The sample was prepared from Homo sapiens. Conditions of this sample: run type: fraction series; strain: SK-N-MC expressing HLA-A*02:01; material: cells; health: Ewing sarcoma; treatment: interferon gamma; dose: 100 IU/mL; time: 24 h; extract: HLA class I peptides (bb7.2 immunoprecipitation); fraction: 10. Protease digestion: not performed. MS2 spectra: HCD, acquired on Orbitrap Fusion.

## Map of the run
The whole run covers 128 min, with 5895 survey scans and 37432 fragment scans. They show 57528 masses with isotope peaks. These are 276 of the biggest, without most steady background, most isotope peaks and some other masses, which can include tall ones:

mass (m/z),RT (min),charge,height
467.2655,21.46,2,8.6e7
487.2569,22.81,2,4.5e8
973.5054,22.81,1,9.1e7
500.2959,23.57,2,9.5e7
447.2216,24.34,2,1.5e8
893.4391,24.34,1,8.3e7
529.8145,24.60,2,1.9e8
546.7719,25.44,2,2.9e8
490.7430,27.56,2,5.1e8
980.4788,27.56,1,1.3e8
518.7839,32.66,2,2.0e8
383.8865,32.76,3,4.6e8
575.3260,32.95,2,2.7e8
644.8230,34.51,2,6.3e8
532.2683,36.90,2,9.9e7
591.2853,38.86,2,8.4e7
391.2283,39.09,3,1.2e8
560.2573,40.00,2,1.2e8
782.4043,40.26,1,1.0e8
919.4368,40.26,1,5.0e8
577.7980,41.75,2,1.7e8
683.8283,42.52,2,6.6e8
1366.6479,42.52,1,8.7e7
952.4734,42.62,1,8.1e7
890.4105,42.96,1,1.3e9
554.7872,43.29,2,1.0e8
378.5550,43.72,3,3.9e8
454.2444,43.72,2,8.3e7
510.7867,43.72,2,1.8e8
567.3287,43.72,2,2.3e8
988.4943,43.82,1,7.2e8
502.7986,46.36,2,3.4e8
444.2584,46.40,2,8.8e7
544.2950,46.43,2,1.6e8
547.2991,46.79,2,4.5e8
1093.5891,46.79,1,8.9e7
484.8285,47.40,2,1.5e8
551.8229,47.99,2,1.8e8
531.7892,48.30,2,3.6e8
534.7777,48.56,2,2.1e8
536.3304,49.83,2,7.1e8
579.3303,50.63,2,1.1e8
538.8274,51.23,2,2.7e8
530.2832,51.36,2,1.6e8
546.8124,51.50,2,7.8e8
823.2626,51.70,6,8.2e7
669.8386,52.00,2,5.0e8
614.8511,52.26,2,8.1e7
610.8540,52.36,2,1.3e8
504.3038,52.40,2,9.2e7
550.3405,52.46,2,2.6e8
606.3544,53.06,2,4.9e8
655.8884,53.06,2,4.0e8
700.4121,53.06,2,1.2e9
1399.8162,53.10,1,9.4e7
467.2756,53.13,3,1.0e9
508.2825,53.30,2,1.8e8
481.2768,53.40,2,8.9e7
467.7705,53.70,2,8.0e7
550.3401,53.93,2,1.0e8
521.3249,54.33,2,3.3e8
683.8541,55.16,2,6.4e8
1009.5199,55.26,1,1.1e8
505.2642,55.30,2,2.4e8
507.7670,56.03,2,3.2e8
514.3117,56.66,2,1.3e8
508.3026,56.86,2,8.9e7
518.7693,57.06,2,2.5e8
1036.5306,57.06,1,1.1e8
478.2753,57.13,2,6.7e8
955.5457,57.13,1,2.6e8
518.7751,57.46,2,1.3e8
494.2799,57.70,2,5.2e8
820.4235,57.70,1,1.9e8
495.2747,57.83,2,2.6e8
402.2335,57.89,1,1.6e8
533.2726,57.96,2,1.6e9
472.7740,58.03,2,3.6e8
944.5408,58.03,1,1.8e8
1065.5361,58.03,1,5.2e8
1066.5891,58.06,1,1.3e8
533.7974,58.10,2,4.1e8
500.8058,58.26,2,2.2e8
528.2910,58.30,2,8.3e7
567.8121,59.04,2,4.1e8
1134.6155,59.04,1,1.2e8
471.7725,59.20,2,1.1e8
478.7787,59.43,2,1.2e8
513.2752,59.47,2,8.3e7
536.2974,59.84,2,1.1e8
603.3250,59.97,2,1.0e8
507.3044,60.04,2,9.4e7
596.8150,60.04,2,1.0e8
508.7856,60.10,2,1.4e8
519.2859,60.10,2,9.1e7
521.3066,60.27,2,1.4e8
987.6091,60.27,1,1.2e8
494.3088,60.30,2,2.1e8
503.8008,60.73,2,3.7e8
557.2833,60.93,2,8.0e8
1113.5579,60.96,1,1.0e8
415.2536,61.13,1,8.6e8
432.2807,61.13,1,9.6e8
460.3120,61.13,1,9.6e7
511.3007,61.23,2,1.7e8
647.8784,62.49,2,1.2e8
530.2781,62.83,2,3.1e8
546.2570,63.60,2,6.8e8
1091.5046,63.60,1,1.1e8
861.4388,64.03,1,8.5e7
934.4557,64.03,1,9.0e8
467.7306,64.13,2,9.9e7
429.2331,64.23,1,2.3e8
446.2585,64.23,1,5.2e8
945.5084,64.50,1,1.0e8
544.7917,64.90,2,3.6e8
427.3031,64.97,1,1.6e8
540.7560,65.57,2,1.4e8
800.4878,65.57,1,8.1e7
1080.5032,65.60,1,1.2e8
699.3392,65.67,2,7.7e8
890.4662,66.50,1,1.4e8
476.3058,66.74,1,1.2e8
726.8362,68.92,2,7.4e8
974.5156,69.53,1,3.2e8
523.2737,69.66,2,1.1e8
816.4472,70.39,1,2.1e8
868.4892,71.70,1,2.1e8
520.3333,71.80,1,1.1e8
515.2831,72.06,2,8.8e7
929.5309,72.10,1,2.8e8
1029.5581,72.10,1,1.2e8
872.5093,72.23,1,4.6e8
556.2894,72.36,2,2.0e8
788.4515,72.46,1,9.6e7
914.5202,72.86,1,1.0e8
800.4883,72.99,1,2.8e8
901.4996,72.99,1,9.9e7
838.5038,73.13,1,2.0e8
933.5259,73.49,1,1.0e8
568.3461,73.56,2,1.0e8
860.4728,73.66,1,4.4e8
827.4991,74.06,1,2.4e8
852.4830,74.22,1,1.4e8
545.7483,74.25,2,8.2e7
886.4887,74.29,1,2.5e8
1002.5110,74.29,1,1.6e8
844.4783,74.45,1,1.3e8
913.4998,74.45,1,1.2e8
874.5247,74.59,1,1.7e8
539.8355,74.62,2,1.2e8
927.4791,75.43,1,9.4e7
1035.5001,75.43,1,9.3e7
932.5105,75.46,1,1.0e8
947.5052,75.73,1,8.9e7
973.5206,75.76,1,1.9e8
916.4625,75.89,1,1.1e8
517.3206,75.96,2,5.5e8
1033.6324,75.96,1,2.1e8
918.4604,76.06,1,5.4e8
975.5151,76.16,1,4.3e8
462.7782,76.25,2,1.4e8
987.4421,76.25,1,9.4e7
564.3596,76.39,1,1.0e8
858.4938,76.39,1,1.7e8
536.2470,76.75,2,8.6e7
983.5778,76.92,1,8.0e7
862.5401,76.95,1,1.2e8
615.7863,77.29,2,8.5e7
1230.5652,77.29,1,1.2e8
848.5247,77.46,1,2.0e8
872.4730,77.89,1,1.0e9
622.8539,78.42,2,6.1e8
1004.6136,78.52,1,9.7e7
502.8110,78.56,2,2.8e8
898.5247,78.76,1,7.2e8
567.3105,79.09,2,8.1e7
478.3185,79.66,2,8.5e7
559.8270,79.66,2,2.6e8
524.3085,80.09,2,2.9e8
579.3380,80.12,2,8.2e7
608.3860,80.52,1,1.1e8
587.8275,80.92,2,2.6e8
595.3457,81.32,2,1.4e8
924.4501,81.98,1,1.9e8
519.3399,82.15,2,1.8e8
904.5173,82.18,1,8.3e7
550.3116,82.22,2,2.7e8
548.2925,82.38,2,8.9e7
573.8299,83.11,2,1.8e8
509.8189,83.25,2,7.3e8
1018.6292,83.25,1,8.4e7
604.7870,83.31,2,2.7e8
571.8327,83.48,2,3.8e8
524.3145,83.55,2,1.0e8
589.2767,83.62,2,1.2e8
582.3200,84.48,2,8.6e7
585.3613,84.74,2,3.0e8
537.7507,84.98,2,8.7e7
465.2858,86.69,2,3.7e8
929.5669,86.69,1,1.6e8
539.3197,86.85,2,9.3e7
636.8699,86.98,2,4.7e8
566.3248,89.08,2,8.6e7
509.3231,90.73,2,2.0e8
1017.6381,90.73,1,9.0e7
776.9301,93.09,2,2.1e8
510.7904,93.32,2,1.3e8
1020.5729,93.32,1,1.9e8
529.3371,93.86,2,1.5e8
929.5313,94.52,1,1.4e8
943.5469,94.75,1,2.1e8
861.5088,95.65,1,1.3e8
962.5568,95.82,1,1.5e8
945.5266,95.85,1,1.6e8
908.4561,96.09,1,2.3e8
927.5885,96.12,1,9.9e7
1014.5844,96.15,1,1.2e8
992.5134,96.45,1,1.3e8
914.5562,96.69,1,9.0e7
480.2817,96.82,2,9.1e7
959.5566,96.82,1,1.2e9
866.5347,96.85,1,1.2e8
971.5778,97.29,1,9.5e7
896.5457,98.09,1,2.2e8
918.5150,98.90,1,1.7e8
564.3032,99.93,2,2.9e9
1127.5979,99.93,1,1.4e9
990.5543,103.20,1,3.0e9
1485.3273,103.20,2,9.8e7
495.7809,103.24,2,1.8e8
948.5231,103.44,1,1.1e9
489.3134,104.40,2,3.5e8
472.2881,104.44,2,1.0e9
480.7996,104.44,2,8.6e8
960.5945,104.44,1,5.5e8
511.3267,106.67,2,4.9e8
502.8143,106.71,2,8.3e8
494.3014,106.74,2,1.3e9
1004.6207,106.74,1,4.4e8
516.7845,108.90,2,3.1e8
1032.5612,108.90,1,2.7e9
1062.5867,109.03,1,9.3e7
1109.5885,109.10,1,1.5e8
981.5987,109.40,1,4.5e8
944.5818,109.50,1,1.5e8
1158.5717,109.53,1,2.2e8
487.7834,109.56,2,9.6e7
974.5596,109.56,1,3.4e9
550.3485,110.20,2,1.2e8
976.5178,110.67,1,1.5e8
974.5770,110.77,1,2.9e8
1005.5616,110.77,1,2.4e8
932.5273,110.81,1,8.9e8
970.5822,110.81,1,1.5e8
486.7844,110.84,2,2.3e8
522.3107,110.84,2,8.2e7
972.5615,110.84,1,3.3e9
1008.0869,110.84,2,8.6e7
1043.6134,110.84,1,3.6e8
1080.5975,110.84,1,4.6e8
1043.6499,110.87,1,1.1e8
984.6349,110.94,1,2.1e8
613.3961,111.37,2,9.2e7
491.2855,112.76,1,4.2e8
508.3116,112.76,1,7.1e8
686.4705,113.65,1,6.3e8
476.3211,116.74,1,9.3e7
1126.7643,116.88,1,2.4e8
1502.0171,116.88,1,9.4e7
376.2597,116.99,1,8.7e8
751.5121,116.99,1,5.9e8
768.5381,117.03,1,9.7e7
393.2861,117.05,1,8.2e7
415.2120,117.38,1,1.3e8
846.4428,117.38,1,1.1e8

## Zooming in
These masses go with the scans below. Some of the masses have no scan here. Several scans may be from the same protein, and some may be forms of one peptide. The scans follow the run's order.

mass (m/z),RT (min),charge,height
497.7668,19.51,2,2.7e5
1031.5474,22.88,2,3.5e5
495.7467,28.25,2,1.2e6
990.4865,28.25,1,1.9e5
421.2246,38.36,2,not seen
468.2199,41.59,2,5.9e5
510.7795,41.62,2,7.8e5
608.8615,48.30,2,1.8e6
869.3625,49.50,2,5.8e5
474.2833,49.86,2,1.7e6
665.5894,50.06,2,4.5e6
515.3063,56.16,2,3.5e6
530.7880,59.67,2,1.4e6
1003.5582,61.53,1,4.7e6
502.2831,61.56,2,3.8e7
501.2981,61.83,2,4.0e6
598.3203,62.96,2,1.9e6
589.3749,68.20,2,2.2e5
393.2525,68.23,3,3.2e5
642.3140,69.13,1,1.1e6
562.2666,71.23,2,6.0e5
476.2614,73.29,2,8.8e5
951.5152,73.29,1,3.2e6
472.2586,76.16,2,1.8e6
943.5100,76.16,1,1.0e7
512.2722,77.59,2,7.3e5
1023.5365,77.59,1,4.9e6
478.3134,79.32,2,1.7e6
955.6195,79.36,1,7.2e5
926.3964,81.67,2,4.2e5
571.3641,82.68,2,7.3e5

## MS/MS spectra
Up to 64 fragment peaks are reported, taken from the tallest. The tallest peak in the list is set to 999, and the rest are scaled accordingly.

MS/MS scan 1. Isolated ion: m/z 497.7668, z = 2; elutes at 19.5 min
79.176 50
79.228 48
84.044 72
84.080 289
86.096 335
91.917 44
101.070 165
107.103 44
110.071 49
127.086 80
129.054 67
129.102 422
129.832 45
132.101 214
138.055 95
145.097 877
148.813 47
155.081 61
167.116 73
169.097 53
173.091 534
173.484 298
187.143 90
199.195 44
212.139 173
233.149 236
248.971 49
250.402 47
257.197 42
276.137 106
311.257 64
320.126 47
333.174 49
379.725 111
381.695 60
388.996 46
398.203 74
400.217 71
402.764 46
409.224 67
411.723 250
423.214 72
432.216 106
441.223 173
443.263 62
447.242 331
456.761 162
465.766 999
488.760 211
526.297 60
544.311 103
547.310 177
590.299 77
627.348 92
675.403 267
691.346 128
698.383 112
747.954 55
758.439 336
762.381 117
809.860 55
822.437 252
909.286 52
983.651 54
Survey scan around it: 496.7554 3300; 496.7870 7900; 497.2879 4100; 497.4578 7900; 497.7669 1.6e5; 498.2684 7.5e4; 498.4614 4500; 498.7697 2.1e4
What each peak is:
84.044	imm(E-18)
84.080	imm(K-17)
86.096	imm(L/I)
132.101	y1
145.097	a2
155.081	b2-18
173.091	b2
233.149	y2
257.197	int. KK
276.137	int. M[+15.9949]K
320.126	b3
379.725	y7-64^2+
381.695	b7^2+
411.723	y7^2+
423.214	b8-18^2+
432.216	b8^2+
443.263	int. KKGE
447.242	y8^2+
465.766	parent-64^2+
488.760	parent-18^2+
547.310	y5
675.403	y6
698.383	b7-64
758.439	y7-64
762.381	b7
822.437	y7
Proposed peptides:
* TAM[+15.9949]KKGETL: 95%

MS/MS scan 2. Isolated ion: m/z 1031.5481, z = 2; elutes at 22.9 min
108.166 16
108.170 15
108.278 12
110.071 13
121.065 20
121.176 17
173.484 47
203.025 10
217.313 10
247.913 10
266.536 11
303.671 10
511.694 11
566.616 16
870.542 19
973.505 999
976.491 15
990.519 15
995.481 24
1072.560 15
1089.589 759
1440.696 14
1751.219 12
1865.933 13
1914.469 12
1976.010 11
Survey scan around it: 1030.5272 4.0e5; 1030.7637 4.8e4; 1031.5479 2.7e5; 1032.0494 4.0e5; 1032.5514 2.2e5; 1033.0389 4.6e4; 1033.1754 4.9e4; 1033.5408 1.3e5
What each peak is: none
Proposed peptides: unidentified

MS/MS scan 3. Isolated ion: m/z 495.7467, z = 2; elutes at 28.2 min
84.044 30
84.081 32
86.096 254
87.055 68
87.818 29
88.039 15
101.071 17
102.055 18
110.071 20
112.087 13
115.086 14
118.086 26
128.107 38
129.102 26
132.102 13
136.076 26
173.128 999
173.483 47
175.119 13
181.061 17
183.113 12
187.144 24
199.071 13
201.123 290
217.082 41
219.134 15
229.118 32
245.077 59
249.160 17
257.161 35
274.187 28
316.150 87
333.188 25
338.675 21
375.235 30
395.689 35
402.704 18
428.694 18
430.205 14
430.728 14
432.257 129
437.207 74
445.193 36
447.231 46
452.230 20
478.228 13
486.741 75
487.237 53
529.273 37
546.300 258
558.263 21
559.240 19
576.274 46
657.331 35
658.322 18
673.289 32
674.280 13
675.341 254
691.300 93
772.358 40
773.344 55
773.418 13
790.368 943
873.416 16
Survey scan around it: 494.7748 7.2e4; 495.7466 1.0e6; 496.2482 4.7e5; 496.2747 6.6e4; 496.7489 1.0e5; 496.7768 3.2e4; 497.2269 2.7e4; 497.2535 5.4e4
What each peak is:
84.044	imm(E-18)
86.096	imm(L/I)
87.055	imm(N)
88.039	imm(D)
102.055	imm(E)
112.087	imm(R-17)
118.086	y1
173.128	a2
183.113	b2-18
201.123	b2
217.082	int. DE-28
229.118	int. LD
245.077	int. DE
257.161	y2-17
274.187	y2
316.150	b3
375.235	y3
395.689	y7^2+
428.694	b8-17^2+
432.257	y4
437.207	b8^2+
445.193	b4
452.230	y8^2+
486.741	parent-18^2+
487.237	parent-17^2+
529.273	y5-17
546.300	y5
559.240	b5
657.331	y6-18
658.322	y6-17
675.341	y6
772.358	y7-18
773.344	y7-17
790.368	y7
Proposed peptides:
* SLDENGTRV: 99%

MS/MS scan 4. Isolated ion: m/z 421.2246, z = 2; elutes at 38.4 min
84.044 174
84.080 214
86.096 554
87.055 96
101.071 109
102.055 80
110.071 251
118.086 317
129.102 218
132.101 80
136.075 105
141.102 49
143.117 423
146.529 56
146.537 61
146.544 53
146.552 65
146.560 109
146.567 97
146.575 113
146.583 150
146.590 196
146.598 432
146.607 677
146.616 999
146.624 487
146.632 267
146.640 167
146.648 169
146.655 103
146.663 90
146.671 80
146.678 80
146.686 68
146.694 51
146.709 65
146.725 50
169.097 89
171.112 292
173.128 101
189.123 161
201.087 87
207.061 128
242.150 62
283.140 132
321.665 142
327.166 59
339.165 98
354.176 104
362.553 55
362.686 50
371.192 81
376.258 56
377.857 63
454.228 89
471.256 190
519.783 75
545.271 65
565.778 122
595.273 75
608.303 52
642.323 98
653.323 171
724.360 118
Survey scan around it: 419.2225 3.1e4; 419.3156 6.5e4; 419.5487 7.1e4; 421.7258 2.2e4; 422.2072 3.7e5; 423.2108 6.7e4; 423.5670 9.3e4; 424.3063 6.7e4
What each peak is:
84.044	imm(E-18)
87.055	imm(N)
102.055	imm(E)
118.086	y1
143.117	a2
171.112	b2
189.123	y2
242.150	b3
371.192	b4
454.228	y5-17
471.256	y5
653.323	b7
724.360	b8
Proposed peptides:
* AVAEPANAV: 98%

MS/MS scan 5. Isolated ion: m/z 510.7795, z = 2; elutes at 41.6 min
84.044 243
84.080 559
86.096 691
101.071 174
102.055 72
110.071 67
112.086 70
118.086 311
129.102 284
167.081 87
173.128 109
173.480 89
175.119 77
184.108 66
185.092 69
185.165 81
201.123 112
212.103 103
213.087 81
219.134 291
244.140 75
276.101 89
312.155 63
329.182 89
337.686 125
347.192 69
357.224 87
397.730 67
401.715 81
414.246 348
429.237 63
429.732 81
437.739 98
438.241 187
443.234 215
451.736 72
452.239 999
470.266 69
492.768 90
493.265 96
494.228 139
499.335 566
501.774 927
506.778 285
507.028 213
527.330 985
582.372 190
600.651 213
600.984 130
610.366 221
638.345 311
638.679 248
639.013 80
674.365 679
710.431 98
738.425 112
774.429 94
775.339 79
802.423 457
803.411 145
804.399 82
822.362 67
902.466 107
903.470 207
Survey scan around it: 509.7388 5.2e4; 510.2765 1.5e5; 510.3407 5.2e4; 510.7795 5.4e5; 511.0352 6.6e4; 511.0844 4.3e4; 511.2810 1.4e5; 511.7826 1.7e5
What each peak is:
84.044	imm(Q-17)
86.096	imm(L/I)
101.071	imm(Q)
112.086	imm(R-17)
118.086	y1
201.123	y2-18
219.134	y2
244.140	b2
276.101	int. M[+15.9949]Q
329.182	y3-18
337.686	b6^2+
347.192	y3
357.224	b3
401.715	b7^2+
414.246	b4
443.234	b8-18^2+
452.239	b8^2+
494.228	y4
499.335	a5
501.774	parent-18^2+
527.330	b5
610.366	b6-64
674.365	b6
738.425	b7-64
774.429	a7
802.423	b7
903.470	b8
Proposed peptides:
* RSLGIM[+15.9949]QTV: 99%

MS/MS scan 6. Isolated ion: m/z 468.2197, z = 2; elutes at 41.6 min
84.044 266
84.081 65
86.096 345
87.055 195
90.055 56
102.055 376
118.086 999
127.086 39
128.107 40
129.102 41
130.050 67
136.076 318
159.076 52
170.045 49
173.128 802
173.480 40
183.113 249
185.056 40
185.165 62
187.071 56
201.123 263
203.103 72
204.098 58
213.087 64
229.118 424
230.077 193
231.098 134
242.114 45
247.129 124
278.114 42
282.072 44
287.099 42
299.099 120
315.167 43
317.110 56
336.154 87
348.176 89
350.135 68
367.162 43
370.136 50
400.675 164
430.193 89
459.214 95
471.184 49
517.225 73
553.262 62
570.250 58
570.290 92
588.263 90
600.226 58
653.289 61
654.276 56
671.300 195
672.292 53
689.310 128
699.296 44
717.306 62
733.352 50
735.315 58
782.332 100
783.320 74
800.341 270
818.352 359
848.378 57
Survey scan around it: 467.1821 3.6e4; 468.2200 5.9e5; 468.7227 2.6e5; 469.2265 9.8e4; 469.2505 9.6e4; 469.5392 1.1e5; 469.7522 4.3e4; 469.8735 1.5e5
What each peak is:
84.044	imm(E-18)
86.096	imm(L/I)
87.055	imm(N)
102.055	imm(E)
118.086	y1
159.076	int. SA
173.128	a2
183.113	b2-18
201.123	b2
203.103	int. TE-28
213.087	int. TE-18
229.118	y2-18
230.077	int. ND
231.098	int. TE
247.129	y2
299.099	int. NDS-18
315.167	b3
317.110	int. NDS
348.176	y3
430.193	b4
459.214	parent-18^2+
517.225	b5
570.250	b6-18
588.263	b6
671.300	b7-18
689.310	b7
717.306	y7-18
735.315	y7
800.341	b8-18
818.352	b8
Proposed peptides:
* SLNDSATEV: 99%

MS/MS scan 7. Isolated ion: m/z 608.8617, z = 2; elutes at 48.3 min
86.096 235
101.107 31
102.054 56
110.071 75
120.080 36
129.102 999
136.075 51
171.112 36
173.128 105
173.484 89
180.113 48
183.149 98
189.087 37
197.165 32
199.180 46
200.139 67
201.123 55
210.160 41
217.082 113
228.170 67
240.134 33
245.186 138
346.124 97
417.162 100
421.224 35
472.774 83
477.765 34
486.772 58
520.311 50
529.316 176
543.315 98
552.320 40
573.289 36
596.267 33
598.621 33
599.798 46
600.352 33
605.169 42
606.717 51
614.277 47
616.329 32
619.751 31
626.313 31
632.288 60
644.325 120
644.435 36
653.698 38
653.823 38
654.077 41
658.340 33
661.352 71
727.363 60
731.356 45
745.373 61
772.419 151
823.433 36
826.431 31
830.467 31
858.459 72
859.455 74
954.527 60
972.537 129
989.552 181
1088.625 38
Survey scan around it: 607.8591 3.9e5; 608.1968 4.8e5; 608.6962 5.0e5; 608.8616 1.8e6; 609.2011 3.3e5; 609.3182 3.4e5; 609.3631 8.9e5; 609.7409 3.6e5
What each peak is:
86.096	imm(L/I)
101.107	a1
102.054	imm(E)
210.160	b2-18
228.170	b2
245.186	y2
346.124	int. SEE
417.162	int. SEEA
421.224	b8-18^2+
477.765	b9-18^2+
486.772	b9^2+
543.315	b10^2+
573.289	b5
600.352	parent-17^2+
616.329	a6
626.313	b6-18
644.325	b6
644.435	y6
772.419	b7
859.455	b8
954.527	b9-18
972.537	b9
989.552	y9
1088.625	y10
Proposed peptides:
* KVSEEAKSILL: 99%

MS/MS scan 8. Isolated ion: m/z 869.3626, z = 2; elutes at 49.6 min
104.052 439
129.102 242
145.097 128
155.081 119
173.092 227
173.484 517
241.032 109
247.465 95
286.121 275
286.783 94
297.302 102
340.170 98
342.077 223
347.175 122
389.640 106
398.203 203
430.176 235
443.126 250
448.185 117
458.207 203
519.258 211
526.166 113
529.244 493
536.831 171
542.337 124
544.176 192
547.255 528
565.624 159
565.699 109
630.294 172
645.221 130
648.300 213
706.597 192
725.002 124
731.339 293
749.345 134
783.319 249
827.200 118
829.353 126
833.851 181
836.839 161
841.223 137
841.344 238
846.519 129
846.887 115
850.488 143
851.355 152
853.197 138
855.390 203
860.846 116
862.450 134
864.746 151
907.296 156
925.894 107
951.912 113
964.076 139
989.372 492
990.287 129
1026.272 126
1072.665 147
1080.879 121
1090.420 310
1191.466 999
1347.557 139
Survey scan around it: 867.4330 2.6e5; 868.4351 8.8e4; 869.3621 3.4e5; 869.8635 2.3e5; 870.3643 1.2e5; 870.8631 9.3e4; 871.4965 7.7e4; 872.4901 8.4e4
What each peak is: none
Proposed peptides: no peptide assigned

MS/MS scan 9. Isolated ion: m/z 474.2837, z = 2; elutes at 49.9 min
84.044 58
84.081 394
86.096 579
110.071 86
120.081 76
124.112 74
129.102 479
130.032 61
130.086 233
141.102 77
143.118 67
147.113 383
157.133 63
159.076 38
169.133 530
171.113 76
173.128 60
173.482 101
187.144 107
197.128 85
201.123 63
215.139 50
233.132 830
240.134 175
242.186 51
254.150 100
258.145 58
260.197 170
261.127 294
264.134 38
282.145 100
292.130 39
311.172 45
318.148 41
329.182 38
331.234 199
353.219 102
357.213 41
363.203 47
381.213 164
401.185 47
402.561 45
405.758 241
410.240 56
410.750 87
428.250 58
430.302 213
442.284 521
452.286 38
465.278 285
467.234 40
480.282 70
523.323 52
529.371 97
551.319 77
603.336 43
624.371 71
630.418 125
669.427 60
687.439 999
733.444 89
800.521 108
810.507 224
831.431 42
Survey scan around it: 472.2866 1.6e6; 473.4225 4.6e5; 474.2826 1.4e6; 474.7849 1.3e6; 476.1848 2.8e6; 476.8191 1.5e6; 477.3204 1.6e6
What each peak is:
84.081	imm(K-17)
86.096	imm(L/I)
129.102	y1-18
130.086	y1-17
143.118	int. LG-28
147.113	y1
159.076	int. GT
171.113	int. LG
173.128	int. TV-28
197.128	b2-64
201.123	int. TV
233.132	a2
240.134	int. GTV-18
242.186	y2-18
254.150	b3-64
258.145	int. GTV
260.197	y2
261.127	b2
318.148	b3
401.185	b4-18
430.302	y4
442.284	parent-64^2+
465.278	parent-18^2+
529.371	y5
624.371	b7-64
630.418	y6
669.427	y7-18
687.439	y7
Proposed peptides:
* IM[+15.9949]GTVLGIK: 98%

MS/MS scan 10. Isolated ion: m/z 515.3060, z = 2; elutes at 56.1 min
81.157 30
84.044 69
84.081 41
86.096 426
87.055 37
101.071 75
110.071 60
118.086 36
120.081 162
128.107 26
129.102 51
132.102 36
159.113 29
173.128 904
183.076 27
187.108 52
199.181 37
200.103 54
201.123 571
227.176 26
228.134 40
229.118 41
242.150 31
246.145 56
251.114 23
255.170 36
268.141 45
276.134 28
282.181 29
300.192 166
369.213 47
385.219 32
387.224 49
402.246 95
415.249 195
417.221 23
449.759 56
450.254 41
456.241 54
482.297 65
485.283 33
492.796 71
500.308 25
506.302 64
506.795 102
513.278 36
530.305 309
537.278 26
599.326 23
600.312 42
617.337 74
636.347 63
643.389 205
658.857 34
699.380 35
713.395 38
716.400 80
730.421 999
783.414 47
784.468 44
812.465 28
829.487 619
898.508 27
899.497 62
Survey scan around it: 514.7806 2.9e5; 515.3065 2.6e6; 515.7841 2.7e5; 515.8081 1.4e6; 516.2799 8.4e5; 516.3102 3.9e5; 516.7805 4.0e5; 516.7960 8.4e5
What each peak is:
84.044	imm(Q-17)
86.096	imm(L/I)
87.055	imm(N)
101.071	imm(Q)
132.102	y1
159.113	int. VS-28
173.128	a2
187.108	int. VS
201.123	b2
228.134	y2-18
229.118	y2-17
242.150	int. IQ
246.145	y2
282.181	b3-18
300.192	b3
369.213	b4-18
385.219	y3-17
387.224	b4
402.246	y3
415.249	y7^2+
449.759	b8^2+
482.297	b5-18
485.283	int. SIQR
500.308	b5
506.302	parent-18^2+
506.795	parent-17^2+
513.278	y4-17
530.305	y4
643.389	y5
713.395	y6-17
730.421	y6
784.468	b7
812.465	y7-17
829.487	y7
898.508	b8
Proposed peptides:
* SLVSIQRNL: 99%

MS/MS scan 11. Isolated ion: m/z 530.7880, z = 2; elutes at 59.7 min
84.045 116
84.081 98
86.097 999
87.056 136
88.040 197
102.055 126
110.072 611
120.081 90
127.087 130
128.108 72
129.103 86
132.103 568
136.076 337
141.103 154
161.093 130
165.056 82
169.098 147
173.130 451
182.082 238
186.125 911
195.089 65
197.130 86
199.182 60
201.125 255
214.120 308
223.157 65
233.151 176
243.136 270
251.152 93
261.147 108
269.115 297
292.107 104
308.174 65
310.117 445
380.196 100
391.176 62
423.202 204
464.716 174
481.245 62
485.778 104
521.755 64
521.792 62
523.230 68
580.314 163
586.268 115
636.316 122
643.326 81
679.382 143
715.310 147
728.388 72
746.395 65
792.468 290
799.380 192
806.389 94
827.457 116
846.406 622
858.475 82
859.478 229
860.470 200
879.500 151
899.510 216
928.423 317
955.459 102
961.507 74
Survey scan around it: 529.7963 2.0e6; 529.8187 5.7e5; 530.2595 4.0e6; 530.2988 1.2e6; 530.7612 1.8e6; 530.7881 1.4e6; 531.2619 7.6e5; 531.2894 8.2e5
What each peak is:
84.045	imm(E-18)
86.097	imm(L/I)
102.055	imm(E)
110.072	imm(H)
136.076	imm(Y)
173.130	a2
182.082	y1
201.125	b2
269.115	y2
380.196	int. ELH
481.245	int. TELH
580.314	b5
679.382	b6
792.468	b7
879.500	b8
961.507	y8
Proposed peptides:
* VTELHVISY: 95%
Probably co-isolated: NVDGHLYEL/2 at m/z 530.26, with y1 132.103, b2 214.120, y2 261.147, b5 523.230, b6 636.316, b7 799.380, y7 846.406, b8 928.423

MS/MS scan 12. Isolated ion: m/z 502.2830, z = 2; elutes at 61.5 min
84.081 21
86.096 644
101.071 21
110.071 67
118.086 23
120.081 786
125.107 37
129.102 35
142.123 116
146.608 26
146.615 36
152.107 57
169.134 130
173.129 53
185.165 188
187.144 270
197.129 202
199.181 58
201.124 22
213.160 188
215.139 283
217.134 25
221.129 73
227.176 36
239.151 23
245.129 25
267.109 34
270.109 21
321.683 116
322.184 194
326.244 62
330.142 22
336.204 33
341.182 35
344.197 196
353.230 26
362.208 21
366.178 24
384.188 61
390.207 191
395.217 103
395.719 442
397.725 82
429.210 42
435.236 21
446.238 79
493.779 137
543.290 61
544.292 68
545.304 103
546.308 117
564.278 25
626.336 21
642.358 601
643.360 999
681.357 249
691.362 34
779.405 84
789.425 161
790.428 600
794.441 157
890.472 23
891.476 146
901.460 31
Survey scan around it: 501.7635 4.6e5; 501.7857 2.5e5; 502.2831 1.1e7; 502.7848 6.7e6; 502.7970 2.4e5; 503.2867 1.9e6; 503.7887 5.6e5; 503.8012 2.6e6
What each peak is:
86.096	imm(L/I)
118.086	y1
120.081	imm(F)
187.144	a2
197.129	b2-18
215.139	b2
217.134	int. FP-28
245.129	int. FP
321.683	y6^2+
344.197	b3-18
353.230	int. PVR
362.208	b3
395.217	y7^2+
429.210	y4-17
446.238	y4
545.304	y5
642.358	y6
789.425	y7
890.472	y8
Proposed peptides:
* LTFPVRDGV: 99%

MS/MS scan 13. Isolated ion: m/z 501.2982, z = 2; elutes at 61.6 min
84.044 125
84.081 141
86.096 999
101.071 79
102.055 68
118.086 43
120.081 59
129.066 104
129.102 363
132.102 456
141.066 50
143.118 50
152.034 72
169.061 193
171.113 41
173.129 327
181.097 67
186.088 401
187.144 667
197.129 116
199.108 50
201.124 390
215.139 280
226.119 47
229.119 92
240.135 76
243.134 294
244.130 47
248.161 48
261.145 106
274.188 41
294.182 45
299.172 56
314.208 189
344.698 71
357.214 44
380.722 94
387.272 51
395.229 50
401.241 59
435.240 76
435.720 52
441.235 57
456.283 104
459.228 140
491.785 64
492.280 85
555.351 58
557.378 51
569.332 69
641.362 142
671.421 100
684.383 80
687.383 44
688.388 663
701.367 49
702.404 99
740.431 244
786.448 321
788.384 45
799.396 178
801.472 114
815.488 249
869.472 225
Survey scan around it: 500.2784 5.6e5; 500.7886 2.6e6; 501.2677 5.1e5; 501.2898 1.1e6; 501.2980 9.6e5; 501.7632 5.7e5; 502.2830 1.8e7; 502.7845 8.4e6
What each peak is:
84.044	imm(E-18)
84.081	imm(K-17)
86.096	imm(L/I)
102.055	y1-18
173.129	a2
201.124	b2
248.161	y2
314.208	b3
344.698	y6^2+
401.241	y7^2+
441.235	int. PTLE
569.332	int. PTLEK
688.388	y6
801.472	y7
Proposed peptides:
* SLIPTLEKT: 55%
* SLLSAVLGEL: 5%
* something unlisted: 40%

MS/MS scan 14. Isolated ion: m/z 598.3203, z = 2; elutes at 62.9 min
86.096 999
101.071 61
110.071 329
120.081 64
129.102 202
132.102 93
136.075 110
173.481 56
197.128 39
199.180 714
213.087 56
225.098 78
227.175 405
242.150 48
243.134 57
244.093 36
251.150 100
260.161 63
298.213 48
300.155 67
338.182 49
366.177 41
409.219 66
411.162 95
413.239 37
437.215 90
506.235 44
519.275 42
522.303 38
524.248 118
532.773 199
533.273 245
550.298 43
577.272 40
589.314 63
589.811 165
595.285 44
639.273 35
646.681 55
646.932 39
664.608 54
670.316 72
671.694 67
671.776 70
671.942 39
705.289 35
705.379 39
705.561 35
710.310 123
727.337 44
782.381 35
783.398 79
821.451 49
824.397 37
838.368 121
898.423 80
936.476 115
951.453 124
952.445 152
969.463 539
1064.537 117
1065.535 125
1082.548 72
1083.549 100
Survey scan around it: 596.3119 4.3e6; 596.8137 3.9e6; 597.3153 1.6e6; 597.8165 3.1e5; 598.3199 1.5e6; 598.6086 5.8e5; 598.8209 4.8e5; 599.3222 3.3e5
What each peak is:
86.096	imm(L/I)
101.071	imm(Q)
110.071	imm(H)
132.102	y1
199.180	a2
225.098	int. HS
227.175	b2
242.150	y2-18
243.134	y2-17
244.093	int. DQ
251.150	int. LH
260.161	y2
298.213	b3
300.155	int. LAD
338.182	int. LHS
366.177	int. DLH
409.219	int. LHSA
411.162	int. HSAD
413.239	b4
437.215	int. ADLH
532.773	b10^2+
533.273	b10^2+ isotope
589.314	parent-18^2+
589.811	parent-17^2+
670.316	y6
783.398	y7
821.451	b8
898.423	y8
936.476	b9
951.453	y9-18
952.445	y9-17
969.463	y9
1064.537	b10
1065.535	b10 isotope
1082.548	y10
Proposed peptides:
* ILADLHSADQL: 99%

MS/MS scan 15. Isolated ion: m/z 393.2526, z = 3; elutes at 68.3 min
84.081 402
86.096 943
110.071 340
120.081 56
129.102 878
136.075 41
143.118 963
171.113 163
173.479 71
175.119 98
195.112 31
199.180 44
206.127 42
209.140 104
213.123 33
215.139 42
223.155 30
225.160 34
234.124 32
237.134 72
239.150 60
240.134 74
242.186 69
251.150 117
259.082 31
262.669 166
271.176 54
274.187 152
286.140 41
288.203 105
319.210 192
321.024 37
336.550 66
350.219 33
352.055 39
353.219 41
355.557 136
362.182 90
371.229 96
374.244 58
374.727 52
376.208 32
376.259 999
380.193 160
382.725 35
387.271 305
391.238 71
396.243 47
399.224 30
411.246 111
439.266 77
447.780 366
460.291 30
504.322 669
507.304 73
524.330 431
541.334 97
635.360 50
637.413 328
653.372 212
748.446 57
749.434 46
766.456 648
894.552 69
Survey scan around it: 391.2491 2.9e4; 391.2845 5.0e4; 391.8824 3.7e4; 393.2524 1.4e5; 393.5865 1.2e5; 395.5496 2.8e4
What each peak is:
84.081	imm(K-17)
86.096	imm(L/I)
110.071	imm(H)
143.118	a2
171.113	b2
209.140	int. HV-28
223.155	int. LH-28
237.134	int. HV
242.186	int. LK
251.150	int. LH
262.669	y4^2+
271.176	y2-17
288.203	y2
319.210	y5^2+
336.550	y8^3+
350.219	int. LHV
353.219	int. LKE-18
362.182	int. ELH-18
371.229	int. LKE
374.244	y9^3+
374.727	y6-18^2+
380.193	int. ELH
387.271	y3
396.243	b7^2+
439.266	y7-17^2+
447.780	y7^2+
504.322	y8^2+
507.304	y4-17
524.330	y4
541.334	b5
637.413	y5
748.446	y6-18
749.434	y6-17
766.456	y6
894.552	y7
Proposed peptides:
* GLLKELHVRL: 99%

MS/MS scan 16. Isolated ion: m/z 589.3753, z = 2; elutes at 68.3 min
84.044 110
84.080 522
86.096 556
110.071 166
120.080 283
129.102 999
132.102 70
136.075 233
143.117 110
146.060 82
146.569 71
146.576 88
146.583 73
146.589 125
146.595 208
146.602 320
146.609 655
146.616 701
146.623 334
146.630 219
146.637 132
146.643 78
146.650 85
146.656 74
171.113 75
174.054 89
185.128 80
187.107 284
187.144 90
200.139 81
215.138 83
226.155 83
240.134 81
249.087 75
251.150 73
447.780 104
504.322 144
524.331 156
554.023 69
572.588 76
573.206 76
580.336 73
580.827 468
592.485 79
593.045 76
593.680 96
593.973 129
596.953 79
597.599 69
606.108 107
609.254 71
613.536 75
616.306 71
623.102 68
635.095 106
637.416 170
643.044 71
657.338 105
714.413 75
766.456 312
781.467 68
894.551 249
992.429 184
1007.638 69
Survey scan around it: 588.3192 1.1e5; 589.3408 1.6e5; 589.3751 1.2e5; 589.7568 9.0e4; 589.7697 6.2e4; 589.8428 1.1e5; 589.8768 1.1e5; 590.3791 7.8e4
Same neutral mass as scan 15, in a different charge state and at about the same time. Recurring here: that scan's b2, y4, y5, y6, y7, y7^2+ and y8^2+.
What each peak is:
84.044	imm(E-18)
84.080	imm(K-17)
86.096	imm(L/I)
110.071	imm(H)
132.102	y1
143.117	a2
171.113	b2
447.780	y7^2+
504.322	y8^2+
524.331	y4
637.416	y5
766.456	y6
894.551	y7
1007.638	y8
Proposed peptides:
* GLLKELHVRL: 99%

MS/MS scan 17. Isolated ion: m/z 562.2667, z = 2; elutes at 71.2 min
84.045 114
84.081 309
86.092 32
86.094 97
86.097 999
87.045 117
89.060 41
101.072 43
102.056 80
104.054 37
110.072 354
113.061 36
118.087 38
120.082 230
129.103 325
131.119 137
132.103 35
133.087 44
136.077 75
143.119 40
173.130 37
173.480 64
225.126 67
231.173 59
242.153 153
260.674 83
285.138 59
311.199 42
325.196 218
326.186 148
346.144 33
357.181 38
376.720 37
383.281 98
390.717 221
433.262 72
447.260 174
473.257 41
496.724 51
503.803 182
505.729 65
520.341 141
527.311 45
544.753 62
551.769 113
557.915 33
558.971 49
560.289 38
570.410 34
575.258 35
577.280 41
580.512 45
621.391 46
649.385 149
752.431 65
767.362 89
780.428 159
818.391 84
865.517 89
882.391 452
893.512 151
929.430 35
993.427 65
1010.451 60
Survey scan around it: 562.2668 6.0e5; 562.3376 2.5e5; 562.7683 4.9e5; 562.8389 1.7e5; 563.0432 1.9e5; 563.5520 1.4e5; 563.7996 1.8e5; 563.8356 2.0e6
What each peak is:
84.045	imm(Q-17)
86.097	imm(L/I)
101.072	imm(Q)
104.054	imm(M)
110.072	imm(H)
120.082	imm(F)
132.103	y1
225.126	b2-17
242.153	b2
285.138	int. FH
326.186	y3
357.181	b3
473.257	y4
496.724	b8^2+
505.729	y8^2+
767.362	y6
818.391	y7-64
882.391	y7
993.427	y8-17
1010.451	y8
Proposed peptides:
* IQDFM[+15.9949]FHGI: 99%

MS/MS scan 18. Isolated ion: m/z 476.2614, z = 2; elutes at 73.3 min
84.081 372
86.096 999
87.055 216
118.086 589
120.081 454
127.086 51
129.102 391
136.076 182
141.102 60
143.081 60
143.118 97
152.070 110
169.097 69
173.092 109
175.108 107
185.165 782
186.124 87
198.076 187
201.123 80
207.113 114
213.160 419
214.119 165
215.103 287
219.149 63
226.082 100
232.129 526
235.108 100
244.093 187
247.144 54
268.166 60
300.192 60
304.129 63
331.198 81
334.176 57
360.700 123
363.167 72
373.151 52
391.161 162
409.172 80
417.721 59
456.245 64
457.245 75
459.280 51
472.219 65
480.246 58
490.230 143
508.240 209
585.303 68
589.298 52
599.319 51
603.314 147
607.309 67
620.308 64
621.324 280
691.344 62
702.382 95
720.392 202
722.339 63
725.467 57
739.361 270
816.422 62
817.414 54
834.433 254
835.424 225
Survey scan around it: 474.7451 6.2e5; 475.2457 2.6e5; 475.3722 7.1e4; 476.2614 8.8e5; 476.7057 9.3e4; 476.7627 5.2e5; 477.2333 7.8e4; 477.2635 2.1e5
What each peak is:
86.096	imm(L/I)
87.055	imm(N)
118.086	y1
120.081	imm(F)
185.165	a2
201.123	int. IS
207.113	int. SF-28
213.160	b2
214.119	y2-18
215.103	y2-17
219.149	int. FV-28
232.129	y2
235.108	int. SF
247.144	int. FV
300.192	b3
331.198	y3
334.176	int. SFV
409.172	int. SSSF
456.245	b5-18
603.314	b6-18
621.324	b6
702.382	b7-18
720.392	b7
722.339	y7-17
739.361	y7
816.422	b8-18
817.414	b8-17
834.433	b8
835.424	y8-17
Proposed peptides:
* VISSSFVNV: 99%

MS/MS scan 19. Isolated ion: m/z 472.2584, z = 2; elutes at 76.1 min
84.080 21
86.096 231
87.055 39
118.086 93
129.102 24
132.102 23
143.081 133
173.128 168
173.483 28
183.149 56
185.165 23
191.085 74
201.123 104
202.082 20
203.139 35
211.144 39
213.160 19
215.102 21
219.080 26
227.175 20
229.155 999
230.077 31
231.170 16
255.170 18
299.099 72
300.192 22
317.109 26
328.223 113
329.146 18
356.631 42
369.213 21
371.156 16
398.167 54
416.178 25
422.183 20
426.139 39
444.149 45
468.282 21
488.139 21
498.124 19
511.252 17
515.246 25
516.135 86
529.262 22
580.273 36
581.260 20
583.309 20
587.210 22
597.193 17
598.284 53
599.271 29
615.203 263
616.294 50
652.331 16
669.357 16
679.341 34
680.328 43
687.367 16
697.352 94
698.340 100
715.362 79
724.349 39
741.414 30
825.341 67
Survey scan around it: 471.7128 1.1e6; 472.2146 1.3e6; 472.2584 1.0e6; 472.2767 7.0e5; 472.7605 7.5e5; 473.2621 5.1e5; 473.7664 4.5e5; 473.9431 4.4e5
What each peak is:
86.096	imm(L/I)
87.055	imm(N)
132.102	y1
173.128	a2
185.165	int. LV-28
201.123	b2
202.082	int. NS
211.144	y2-18
213.160	int. LV
215.102	int. VD
229.155	y2
230.077	int. DN
299.099	int. DNS-18
300.192	b3
317.109	int. DNS
328.223	y3
329.146	int. VDN
416.178	int. VDNS
511.252	b5-18
529.262	b5
598.284	b6-18
599.271	b6-17
616.294	b6
687.367	a7
697.352	b7-18
698.340	b7-17
715.362	b7
Proposed peptides:
* SLVDNSVPL: 99%

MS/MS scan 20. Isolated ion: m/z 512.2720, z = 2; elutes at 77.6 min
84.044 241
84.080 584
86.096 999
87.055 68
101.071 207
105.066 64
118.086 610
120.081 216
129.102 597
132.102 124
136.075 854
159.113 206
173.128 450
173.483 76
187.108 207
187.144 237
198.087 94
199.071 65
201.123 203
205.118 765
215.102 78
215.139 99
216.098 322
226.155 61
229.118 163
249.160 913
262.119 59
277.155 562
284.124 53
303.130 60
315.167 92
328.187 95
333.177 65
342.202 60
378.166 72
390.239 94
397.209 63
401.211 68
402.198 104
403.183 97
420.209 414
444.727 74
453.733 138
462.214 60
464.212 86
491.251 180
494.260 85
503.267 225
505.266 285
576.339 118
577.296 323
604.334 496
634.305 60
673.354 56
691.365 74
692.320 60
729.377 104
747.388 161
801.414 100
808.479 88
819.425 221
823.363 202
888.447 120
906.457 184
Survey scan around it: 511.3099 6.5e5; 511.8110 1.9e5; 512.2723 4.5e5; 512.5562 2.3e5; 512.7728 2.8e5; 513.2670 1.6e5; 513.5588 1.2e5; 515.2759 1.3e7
What each peak is:
84.044	imm(Q-17)
86.096	imm(L/I)
101.071	imm(Q)
118.086	y1
136.075	imm(Y)
187.108	y2-18
198.087	int. SQ-18
201.123	int. ID-28
205.118	y2
215.102	int. DV
216.098	int. SQ
229.118	int. ID
249.160	a2
277.155	b2
303.130	int. SQS
315.167	y3-18
328.187	int. IDV
333.177	y3
342.202	int. IID
390.239	b3
402.198	y4-18
403.183	y4-17
420.209	y4
503.267	parent-18^2+
505.266	b4
576.339	a5
604.334	b5
634.305	y6
673.354	b6-18
691.365	b6
729.377	y7-18
747.388	y7
801.414	b7-18
819.425	b7
888.447	b8-18
906.457	b8
Proposed peptides:
* YIIDVSQSV: 99%

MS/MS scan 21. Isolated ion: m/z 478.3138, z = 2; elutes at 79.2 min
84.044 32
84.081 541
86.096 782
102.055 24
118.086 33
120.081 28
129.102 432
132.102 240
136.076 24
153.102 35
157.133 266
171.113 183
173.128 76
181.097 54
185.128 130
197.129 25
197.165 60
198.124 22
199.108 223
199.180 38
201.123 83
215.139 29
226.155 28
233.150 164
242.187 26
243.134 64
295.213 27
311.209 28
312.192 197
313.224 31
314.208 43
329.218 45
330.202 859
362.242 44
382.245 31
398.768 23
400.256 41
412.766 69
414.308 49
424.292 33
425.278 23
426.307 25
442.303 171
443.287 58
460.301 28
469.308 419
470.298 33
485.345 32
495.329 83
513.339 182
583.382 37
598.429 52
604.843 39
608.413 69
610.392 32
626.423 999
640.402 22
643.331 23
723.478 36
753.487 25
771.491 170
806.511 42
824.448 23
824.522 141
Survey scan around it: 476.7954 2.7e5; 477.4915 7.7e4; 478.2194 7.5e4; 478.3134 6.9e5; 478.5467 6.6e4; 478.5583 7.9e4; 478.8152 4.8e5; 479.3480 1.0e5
What each peak is:
84.081	imm(K-17)
86.096	imm(L/I)
132.102	y1
157.133	a2
171.113	int. PT-28
173.128	int. SL-28
181.097	int. PT-18
185.128	b2
199.108	int. PT
201.123	int. SL
215.139	y2-18
233.150	y2
242.187	int. LK
295.213	b3-18
311.209	int. LKS-18
312.192	y3-18
313.224	b3
314.208	int. SLI
329.218	int. LKS
330.202	y3
362.242	b7^2+
382.245	b4-18
400.256	b4
412.766	b8^2+
425.278	y4-18
442.303	int. LKSL
443.287	y4
469.308	parent-18^2+
485.345	a5
495.329	b5-18
513.339	b5
598.429	a6
608.413	b6-18
626.423	b6
723.478	b7
753.487	y7-18
771.491	y7
806.511	b8-18
824.522	b8
Proposed peptides:
* ALKSLIPTL: 99%

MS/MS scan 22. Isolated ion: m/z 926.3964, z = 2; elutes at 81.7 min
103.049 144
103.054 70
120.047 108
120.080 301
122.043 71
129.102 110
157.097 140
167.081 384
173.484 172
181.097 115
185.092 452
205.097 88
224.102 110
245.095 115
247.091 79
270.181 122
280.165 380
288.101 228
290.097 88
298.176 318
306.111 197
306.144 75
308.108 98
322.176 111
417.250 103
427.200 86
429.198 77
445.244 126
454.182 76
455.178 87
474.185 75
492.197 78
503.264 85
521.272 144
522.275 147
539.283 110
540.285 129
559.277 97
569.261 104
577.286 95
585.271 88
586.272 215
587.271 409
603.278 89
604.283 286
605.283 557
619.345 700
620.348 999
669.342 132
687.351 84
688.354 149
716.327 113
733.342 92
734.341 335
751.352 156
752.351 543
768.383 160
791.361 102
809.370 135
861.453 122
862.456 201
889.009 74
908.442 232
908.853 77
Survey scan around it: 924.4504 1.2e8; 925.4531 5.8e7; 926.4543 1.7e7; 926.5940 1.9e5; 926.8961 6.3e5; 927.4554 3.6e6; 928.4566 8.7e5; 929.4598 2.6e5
What each peak is: none
Proposed peptides: not identified

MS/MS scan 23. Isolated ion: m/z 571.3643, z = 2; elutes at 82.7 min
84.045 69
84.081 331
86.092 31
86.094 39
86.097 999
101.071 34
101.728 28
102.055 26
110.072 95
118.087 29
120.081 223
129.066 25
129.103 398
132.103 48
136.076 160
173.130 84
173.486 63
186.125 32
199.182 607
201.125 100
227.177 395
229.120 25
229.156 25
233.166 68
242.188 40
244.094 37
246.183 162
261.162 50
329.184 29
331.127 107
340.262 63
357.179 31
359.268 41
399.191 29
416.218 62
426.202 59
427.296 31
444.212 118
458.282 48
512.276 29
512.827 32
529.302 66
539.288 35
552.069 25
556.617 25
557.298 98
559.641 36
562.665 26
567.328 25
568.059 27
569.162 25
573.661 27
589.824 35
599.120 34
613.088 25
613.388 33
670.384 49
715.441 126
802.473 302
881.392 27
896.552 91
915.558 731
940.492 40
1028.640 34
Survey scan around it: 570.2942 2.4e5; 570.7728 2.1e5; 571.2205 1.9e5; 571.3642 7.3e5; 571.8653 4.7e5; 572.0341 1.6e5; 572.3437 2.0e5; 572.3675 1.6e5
What each peak is:
84.081	imm(K-17)
86.097	imm(L/I)
101.071	int. GA-28
118.087	y1
129.066	int. GA
173.130	int. LS-28
199.182	a2
201.125	int. LS
227.177	b2
229.120	int. DI
229.156	y2-17
242.188	int. IK
244.094	int. GAD
246.183	y2
329.184	int. LSGA
331.127	int. SGAD
340.262	b3
357.179	int. GADI
359.268	y3
427.296	b4
458.282	y9^2+
512.827	b10^2+
670.384	b7
715.441	y7
802.473	y8
896.552	b9
915.558	y9
1028.640	y10
Proposed peptides:
* LILSGADIIKV: 99%

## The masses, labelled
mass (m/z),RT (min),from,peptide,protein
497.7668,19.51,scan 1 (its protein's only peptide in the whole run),TAM[+15.9949]KKGETL,DDX21 (rests on one peptide)
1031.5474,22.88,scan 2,unassigned,-
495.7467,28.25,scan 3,SLDENGTRV,RNF213
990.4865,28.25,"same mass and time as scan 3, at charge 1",SLDENGTRV,RNF213
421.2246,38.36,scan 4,AVAEPANAV,RNF213
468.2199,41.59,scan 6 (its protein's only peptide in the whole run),SLNDSATEV,BSG (rests on one peptide)
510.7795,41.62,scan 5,RSLGIM[+15.9949]QTV,NCAPG2
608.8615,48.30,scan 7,KVSEEAKSILL,RNF213
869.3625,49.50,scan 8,unassigned,-
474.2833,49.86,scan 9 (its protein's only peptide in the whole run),IM[+15.9949]GTVLGIK,MAP3K4 (rests on one peptide)
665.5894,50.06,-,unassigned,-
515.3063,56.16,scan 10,SLVSIQRNL,PRR14L
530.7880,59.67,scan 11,VTELHVISY,RNF213
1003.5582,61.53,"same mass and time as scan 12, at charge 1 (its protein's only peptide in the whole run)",LTFPVRDGV,ZMIZ2 (or a close relative) (rests on one peptide)
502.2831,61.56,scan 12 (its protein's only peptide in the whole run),LTFPVRDGV,ZMIZ2 (or a close relative) (rests on one peptide)
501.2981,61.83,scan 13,SLIPTLEKT (uncertain),"PUM3, if the peptide is right"
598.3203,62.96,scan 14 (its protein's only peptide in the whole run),ILADLHSADQL,SPOP (rests on one peptide)
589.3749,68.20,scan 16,GLLKELHVRL,URGCP
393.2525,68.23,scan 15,GLLKELHVRL,URGCP
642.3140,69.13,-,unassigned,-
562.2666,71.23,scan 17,IQDFM[+15.9949]FHGI,NCAPG2
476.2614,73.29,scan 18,VISSSFVNV,FAM177A1
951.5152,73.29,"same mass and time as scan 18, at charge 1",VISSSFVNV,FAM177A1
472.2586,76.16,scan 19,SLVDNSVPL,RNF213
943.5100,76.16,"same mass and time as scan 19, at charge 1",SLVDNSVPL,RNF213
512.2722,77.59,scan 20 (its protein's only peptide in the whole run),YIIDVSQSV,RIOK1 (rests on one peptide)
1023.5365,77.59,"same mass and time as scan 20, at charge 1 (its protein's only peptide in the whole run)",YIIDVSQSV,RIOK1 (rests on one peptide)
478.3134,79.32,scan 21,ALKSLIPTL,PUM3
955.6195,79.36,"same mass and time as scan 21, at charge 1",ALKSLIPTL,PUM3
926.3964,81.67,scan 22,unassigned,-
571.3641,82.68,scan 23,LILSGADIIKV,GMPR2 (or a close relative)

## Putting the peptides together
- Scans 3, 4, 7, 11 and 19: 5 peptides of E3 ubiquitin-protein ligase RNF213 (RNF213, Q63HN8). These scans cover residues 274-282, 2606-2614, 3249-3259, 4421-4429 and 4915-4923 of its 5207 residues.
- Scans 5 and 17: 2 peptides of Condensin-2 complex subunit G2 (NCAPG2, Q86XI2). These scans cover residues 286-294 and 908-916 of its 1143 residues.